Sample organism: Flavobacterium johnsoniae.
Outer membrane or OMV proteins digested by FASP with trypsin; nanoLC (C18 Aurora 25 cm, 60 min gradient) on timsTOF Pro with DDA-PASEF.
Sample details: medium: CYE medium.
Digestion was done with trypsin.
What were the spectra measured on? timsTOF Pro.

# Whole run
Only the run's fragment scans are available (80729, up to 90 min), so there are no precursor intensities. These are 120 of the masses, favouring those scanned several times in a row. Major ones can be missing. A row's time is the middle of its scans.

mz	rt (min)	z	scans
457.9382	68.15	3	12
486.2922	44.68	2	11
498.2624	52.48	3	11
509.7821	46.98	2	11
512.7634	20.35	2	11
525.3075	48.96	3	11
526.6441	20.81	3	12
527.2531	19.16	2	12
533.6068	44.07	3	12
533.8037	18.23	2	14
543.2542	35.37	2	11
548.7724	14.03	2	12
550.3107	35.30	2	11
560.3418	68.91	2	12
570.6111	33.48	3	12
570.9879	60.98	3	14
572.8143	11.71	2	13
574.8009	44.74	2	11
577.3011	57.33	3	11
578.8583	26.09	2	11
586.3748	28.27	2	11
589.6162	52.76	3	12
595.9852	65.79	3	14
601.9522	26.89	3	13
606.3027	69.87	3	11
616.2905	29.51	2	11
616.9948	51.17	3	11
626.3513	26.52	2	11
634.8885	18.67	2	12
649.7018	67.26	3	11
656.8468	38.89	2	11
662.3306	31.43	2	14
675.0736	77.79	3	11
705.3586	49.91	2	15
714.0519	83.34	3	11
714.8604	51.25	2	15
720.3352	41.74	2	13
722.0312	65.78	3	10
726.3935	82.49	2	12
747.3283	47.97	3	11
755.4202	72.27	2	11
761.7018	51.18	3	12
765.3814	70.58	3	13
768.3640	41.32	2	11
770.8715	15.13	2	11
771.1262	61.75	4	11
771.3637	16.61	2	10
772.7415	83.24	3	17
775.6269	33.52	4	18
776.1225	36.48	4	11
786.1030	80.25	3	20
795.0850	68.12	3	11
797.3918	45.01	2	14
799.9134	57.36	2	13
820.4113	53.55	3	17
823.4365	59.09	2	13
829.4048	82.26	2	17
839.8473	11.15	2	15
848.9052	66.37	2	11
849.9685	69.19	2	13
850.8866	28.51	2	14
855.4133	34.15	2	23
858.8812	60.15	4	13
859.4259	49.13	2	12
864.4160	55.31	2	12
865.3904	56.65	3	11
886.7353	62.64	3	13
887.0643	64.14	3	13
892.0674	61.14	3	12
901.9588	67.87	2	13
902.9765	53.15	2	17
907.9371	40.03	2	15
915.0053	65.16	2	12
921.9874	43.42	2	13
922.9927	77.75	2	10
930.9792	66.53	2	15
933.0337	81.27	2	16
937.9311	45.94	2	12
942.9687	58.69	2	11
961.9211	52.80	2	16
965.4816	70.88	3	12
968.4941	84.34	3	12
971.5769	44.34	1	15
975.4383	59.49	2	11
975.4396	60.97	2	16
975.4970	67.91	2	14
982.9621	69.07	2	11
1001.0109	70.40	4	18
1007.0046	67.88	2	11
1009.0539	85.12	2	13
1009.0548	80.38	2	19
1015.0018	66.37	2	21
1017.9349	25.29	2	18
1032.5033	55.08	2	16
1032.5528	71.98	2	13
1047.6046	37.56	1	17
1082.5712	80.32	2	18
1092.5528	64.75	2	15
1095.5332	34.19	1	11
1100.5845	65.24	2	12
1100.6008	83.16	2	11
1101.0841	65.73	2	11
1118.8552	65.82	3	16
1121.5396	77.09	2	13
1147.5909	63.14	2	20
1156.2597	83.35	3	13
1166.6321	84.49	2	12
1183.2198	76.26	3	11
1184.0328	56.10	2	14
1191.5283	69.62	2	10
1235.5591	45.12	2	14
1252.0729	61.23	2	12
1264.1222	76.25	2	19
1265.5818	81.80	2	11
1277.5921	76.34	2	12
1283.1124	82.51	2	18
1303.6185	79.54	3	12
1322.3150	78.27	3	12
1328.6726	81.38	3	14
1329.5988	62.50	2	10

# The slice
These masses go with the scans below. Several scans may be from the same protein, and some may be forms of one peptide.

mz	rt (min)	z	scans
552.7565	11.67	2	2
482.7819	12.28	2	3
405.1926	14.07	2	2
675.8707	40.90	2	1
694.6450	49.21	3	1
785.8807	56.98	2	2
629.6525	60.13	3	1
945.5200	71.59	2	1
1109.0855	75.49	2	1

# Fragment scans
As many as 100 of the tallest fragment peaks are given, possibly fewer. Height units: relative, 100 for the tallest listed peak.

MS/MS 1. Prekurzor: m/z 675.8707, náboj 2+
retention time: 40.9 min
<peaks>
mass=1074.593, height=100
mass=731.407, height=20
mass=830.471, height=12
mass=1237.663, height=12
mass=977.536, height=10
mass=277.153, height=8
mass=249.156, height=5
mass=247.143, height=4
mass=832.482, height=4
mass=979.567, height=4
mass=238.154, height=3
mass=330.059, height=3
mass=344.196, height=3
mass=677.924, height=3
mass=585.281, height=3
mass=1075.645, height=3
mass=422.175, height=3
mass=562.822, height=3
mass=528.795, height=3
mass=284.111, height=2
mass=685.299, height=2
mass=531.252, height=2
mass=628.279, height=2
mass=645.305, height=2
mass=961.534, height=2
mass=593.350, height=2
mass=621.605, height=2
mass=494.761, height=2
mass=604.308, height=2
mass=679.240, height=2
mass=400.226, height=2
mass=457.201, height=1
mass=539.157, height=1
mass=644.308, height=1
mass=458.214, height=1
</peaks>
What each peak is:
- 731.407: y7
- 830.471: y8 +V
- 977.536: y9 +F
- 1074.593: y10 +P
- 1237.663: y11 +Y
- 277.153: b2 +IY
- 528.795: y10-H2O^2+
- 249.156: a2
- 247.143: internal-FV
- 344.196: internal-PFV
Peptide matches:
1. IYPFVGENGVKK - strong
Protein: Organic solvent tolerance protein OstA-like protein (Fjoh_4586, A5FB33)

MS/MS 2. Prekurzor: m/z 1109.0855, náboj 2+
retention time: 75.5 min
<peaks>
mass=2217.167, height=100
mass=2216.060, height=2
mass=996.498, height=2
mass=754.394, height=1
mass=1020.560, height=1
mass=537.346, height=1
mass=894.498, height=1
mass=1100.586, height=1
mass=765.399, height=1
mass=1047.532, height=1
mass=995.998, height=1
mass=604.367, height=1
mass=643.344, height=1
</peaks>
What each peak is:
- 894.498: y7
- 995.998: y16^2+
- 604.367: b5
- 1047.532: b9
- 1100.586: p-NH3^2+
- 2217.167: p
- 996.498: y16^2+ iso1
Peptide matches:
1. LLTLYNEAELYYKDVELK - weak
Protein: Organic solvent tolerance protein OstA-like protein (Fjoh_4586, A5FB33), if the peptide is right

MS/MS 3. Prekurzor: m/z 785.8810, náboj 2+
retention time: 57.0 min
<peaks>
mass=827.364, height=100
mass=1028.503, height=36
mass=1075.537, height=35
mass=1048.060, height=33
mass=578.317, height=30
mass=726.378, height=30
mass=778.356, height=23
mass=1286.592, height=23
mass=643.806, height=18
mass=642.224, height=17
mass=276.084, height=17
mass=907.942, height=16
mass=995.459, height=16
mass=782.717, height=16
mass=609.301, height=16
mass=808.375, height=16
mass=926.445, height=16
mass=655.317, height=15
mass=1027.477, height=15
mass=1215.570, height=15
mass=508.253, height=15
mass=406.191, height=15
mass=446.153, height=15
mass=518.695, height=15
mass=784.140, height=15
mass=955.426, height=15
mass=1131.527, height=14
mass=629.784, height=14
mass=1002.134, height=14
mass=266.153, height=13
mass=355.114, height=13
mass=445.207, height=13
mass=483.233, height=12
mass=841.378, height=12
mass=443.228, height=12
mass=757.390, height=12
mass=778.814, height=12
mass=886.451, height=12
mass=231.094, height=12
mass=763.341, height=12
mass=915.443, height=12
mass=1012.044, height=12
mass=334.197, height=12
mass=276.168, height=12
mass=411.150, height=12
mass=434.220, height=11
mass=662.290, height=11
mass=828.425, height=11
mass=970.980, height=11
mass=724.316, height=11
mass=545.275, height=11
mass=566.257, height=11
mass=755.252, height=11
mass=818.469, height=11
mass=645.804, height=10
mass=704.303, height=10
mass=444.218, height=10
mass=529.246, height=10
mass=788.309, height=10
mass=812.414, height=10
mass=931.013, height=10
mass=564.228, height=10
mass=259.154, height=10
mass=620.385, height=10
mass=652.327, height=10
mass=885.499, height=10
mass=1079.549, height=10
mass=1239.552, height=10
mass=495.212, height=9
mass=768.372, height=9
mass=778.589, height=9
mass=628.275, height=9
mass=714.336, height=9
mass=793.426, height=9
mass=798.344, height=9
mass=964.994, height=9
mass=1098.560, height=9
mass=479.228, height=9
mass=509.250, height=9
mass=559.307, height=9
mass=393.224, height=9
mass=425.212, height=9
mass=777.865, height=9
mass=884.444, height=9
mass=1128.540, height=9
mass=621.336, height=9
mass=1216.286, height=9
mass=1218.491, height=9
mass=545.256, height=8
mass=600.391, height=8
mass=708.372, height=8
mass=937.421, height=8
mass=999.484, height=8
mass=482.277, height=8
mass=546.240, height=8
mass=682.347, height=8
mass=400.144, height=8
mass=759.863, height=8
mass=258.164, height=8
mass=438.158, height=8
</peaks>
What each peak is:
- 393.224: y3 +AFR
- 508.253: y4 +D
- 655.317: y5 +F
- 827.364: y7 +N(deam)G
- 926.445: y8 +V
- 1027.477: y9 +T
- 1128.540: y10 +T
- 1215.570: y11 +S
- 1286.592: y12 +A
- 643.806: y12^2+
- 443.228: b5
- 425.212: b5-H2O
- 726.378: b8-H2O
Peptide matches:
1. GQVASTTVN(deam)GFDAFR - strong
Protein: Organic solvent tolerance protein OstA-like protein (Fjoh_4586, A5FB33)

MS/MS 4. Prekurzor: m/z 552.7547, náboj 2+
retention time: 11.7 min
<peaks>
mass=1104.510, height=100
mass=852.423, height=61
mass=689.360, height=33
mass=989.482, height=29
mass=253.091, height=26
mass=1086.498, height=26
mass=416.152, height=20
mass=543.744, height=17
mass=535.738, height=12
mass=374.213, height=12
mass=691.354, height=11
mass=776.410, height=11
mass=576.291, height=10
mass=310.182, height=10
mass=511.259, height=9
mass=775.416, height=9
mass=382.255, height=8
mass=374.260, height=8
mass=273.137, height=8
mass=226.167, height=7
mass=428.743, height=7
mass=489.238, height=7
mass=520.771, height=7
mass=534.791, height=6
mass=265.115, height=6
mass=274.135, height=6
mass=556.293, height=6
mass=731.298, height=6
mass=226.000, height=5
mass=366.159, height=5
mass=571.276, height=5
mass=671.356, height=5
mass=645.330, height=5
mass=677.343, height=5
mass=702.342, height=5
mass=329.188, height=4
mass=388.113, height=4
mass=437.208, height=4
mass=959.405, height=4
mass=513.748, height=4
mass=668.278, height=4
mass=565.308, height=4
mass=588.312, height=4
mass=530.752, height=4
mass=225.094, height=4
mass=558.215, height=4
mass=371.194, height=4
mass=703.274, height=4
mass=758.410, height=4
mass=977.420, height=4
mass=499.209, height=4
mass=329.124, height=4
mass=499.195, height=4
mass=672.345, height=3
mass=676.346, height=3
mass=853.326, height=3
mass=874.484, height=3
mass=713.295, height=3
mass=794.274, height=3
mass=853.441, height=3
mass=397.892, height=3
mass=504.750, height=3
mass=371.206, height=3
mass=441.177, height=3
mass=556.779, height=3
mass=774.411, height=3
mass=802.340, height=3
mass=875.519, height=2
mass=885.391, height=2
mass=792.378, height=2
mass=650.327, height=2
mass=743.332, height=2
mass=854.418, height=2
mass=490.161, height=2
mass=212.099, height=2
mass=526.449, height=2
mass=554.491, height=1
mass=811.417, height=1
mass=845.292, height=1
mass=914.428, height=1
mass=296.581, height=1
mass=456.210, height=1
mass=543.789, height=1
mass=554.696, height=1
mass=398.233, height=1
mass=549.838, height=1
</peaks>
What each peak is:
- 374.213: y4
- 489.238: y5 +D
- 588.312: y6 +V
- 689.360: y7 +T
- 852.423: y8 +Y
- 989.482: y9 +H
- 253.091: b2 +DH
- 416.152: b3 +Y
- 731.298: b6 +TVD
- 366.159: b6^2+
- 802.340: b7 +A
- 571.276: y6-NH3
- 671.356: y7-H2O
- 499.195: b4-H2O
- 713.295: b6-H2O
- 225.094: a2
- 543.744: p-H2O^2+
- 1104.510: p
Peptide matches:
1. DHYTVDAAGR - very strong
Protein: Organic solvent tolerance protein OstA-like protein (Fjoh_4586, A5FB33)

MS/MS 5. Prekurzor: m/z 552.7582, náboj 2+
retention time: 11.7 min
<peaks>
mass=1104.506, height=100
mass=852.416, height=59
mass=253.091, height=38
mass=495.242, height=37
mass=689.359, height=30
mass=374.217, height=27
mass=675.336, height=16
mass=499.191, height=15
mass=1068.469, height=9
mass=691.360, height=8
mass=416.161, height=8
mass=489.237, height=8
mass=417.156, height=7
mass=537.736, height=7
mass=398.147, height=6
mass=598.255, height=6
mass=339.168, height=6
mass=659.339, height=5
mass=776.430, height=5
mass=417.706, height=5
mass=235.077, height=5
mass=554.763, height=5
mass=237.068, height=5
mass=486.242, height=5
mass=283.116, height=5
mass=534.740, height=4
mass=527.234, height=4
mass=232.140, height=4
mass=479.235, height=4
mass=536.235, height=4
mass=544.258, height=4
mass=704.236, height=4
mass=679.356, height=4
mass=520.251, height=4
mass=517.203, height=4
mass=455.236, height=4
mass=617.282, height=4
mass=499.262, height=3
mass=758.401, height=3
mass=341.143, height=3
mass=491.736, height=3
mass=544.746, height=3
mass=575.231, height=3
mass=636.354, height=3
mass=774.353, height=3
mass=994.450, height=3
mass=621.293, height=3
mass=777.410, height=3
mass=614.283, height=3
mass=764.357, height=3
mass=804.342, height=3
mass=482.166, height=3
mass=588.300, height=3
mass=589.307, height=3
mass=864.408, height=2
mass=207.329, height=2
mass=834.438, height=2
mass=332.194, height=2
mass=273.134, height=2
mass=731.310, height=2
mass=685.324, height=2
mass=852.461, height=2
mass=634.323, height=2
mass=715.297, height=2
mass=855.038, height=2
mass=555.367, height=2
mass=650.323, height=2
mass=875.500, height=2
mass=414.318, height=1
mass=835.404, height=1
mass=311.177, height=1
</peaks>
Same precursor as scan 4 and at about the same time. The peaks in common include that scan's b2, b3, b6, y4, y5, y6, y7 and y8.
What each peak is:
- 232.140: y2 +GR
- 374.217: y4 +AA
- 489.237: y5 +D
- 588.300: y6 +V
- 689.359: y7 +T
- 852.416: y8 +Y
- 495.242: y9^2+ +H
- 253.091: b2 +DH
- 416.161: b3 +Y
- 517.203: b4 +T
- 731.310: b6 +VD
- 835.404: y8-NH3
- 417.706: y8-H2O^2+
- 486.242: y9-H2O^2+
- 398.147: b3-H2O
- 499.191: b4-H2O
- 598.255: b5-H2O
- 1104.506: p
Peptide matches:
1. DHYTVDAAGR - very strong
Protein: Organic solvent tolerance protein OstA-like protein (Fjoh_4586, A5FB33)

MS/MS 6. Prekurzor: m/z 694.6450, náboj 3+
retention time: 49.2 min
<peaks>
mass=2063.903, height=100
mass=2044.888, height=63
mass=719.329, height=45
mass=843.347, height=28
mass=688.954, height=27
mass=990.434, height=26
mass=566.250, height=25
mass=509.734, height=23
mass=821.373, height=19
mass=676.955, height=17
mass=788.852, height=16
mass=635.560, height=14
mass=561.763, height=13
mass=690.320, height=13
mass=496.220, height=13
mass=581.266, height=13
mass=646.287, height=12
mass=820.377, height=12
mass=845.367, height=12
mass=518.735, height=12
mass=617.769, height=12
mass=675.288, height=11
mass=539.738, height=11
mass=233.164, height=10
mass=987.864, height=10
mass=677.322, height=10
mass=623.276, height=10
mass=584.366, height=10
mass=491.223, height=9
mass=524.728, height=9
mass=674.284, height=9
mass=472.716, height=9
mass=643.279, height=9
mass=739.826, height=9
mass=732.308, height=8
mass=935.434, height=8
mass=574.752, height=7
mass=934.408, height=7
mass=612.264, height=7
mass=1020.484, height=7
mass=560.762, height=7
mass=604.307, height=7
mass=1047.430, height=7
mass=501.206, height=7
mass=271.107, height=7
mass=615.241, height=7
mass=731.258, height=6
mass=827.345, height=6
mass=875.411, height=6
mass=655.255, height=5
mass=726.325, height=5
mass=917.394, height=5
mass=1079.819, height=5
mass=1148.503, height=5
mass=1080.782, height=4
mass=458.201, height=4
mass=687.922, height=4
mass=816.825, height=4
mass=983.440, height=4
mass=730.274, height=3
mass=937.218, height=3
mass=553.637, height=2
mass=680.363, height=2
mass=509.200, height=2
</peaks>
What each peak is:
- 491.223: y4
- 604.307: y5 +L
- 719.329: y6 +D
- 820.377: y7 +T
- 934.408: y8 +N
- 615.241: b6
- 730.274: b7 +D
- 843.347: b8 +L
- 990.434: b9 +F
- 1047.430: b10 +G
- 1148.503: b11 +T
- 574.752: b11^2+
- 917.394: y8-NH3
- 509.734: y9-NH3^2+
- 566.250: b11-NH3^2+
- 688.954: p-NH3^3+
- 501.206: internal-RNDD
Peptide matches:
1. N(deam)GGRNDDLFGTNTDLNDSR - strong
2. NGGRN(deam)DDLFGTNTDLNDSR - very weak
Protein: Organic solvent tolerance protein OstA-like protein (Fjoh_4586, A5FB33)

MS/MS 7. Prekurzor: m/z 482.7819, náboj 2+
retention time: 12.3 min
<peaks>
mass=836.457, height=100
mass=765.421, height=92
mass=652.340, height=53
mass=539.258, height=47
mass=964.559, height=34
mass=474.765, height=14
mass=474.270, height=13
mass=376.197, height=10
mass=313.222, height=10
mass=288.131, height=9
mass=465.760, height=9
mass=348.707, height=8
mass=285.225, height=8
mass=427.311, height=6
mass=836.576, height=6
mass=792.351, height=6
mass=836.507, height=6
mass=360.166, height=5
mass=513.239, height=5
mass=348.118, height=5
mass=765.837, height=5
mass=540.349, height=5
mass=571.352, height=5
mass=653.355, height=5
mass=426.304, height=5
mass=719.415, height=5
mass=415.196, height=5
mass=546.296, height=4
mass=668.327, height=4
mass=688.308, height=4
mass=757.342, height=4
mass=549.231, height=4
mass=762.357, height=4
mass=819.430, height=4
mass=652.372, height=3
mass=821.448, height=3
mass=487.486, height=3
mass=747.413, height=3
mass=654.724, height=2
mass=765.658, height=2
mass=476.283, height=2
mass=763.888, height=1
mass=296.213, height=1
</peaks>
What each peak is:
- 376.197: y3 +NSR
- 539.258: y4 +Y
- 652.340: y5 +I
- 765.421: y6 +L
- 836.457: y7 +A
- 313.222: b3 +KAL
- 426.304: b4 +I
- 747.413: y6-H2O
- 819.430: y7-NH3
- 571.352: b5-H2O
- 285.225: a3
- 474.270: p-NH3^2+
- 964.559: p
Peptide matches:
1. KALIYNSR - very strong
Protein: Organic solvent tolerance protein OstA-like protein (Fjoh_4586, A5FB33)

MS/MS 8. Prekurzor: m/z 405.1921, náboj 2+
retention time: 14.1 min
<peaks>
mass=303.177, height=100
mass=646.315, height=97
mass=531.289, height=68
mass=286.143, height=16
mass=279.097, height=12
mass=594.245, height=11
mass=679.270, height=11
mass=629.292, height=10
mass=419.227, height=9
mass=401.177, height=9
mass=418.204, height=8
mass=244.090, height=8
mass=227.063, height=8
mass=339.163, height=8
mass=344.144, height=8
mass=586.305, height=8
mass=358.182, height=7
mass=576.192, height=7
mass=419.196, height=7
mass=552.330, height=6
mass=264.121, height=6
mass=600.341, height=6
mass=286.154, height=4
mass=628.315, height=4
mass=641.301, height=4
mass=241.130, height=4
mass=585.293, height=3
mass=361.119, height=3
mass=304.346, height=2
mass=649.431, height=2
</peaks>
What each peak is: none
Peptide matches: unidentified

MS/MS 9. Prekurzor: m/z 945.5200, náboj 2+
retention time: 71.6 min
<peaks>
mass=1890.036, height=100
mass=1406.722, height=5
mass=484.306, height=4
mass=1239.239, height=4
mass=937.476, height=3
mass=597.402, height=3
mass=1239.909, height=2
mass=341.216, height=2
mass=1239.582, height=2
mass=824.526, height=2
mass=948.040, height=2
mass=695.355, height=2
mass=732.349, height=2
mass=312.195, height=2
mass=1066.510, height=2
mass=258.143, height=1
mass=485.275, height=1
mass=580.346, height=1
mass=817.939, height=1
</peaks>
What each peak is:
- 937.476: y8
- 1066.510: y9 +E
- 1406.722: y12 +LNL
- 258.143: b3 +SGI
- 484.306: b5 +II
- 597.402: b6 +L
- 824.526: b8 +NL
- 695.355: y12-NH3^2+
- 1890.036: p
Peptide matches:
1. SGIIILNLEKDEVYAGR - strong
Protein: Organic solvent tolerance protein OstA-like protein (Fjoh_4586, A5FB33)

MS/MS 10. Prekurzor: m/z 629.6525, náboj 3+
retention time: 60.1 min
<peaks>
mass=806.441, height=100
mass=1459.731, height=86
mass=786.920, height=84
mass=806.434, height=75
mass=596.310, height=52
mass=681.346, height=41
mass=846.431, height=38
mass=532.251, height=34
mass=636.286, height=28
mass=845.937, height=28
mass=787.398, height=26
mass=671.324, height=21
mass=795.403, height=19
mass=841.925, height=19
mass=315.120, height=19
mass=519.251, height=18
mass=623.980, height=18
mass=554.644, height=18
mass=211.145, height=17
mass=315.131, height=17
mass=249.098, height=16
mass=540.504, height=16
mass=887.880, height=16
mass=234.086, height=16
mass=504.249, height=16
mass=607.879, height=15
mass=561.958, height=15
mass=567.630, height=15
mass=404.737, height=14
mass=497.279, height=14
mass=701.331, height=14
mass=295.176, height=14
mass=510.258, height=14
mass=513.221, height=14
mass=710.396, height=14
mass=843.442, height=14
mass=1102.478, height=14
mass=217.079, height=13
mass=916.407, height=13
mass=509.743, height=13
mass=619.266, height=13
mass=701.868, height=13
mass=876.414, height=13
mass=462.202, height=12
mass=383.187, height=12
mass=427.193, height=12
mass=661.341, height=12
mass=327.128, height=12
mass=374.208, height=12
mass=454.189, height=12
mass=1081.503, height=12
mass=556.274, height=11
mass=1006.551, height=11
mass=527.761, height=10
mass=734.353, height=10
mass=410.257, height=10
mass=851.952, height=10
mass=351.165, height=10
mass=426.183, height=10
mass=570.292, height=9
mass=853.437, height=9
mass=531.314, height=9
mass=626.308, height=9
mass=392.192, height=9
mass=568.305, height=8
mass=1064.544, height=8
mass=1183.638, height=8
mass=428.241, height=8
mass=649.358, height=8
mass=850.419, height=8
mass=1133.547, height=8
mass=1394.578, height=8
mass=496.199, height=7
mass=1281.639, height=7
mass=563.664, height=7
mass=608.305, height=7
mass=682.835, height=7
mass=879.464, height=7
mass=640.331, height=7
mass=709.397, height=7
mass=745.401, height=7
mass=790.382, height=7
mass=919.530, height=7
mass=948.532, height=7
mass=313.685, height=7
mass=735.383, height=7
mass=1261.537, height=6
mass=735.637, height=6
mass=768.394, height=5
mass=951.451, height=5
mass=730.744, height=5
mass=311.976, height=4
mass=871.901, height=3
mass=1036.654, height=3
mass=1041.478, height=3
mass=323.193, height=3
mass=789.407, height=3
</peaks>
What each peak is:
- 596.310: y5
- 709.397: y6 +I
- 806.441: y7 +P
- 919.530: y8 +I
- 1006.551: y9 +S
- 701.868: y12^2+ +MQH
- 1459.731: y13 +G
- 786.920: y14^2+ +I
- 567.630: y15^3+ +Q
- 315.131: b3 +DAQ
- 1081.503: b10
- 789.407: y7-NH3
- 841.925: y15-H2O^2+
- 532.251: b10-H2O^2+
- 623.980: p-NH3^3+
- 454.189: internal-GMQH
Peptide matches:
1. DAQIGMQHSIPISTNFK - very strong
Protein: Organic solvent tolerance protein OstA-like protein (Fjoh_4586, A5FB33)

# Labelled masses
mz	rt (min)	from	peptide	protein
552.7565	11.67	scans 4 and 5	DHYTVDAAGR	Organic solvent tolerance protein OstA-like protein (A5FB33)
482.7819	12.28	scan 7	KALIYNSR	Organic solvent tolerance protein OstA-like protein (A5FB33)
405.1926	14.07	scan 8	not assigned	-
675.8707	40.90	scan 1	IYPFVGENGVKK	Organic solvent tolerance protein OstA-like protein (A5FB33)
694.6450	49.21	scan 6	N(deam)GGRNDDLFGTNTDLNDSR (site uncertain)	Organic solvent tolerance protein OstA-like protein (A5FB33)
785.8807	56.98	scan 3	GQVASTTVN(deam)GFDAFR	Organic solvent tolerance protein OstA-like protein (A5FB33)
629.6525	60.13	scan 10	DAQIGMQHSIPISTNFK	Organic solvent tolerance protein OstA-like protein (A5FB33)
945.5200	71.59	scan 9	SGIIILNLEKDEVYAGR	Organic solvent tolerance protein OstA-like protein (A5FB33)
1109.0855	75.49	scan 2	LLTLYNEAELYYKDVELK (uncertain)	Organic solvent tolerance protein OstA-like protein (A5FB33), if the peptide is right

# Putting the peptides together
- Scans 1, 3, 4, 5, 6, 7, 9 and 10: 7 peptides of Organic solvent tolerance protein OstA-like protein (Fjoh_4586, A5FB33). These scans cover residues 140-156, 190-197, 462-473, 506-522, 553-567, 615-624 and 775-793 of its 922 residues. Scan 2 may belong here too.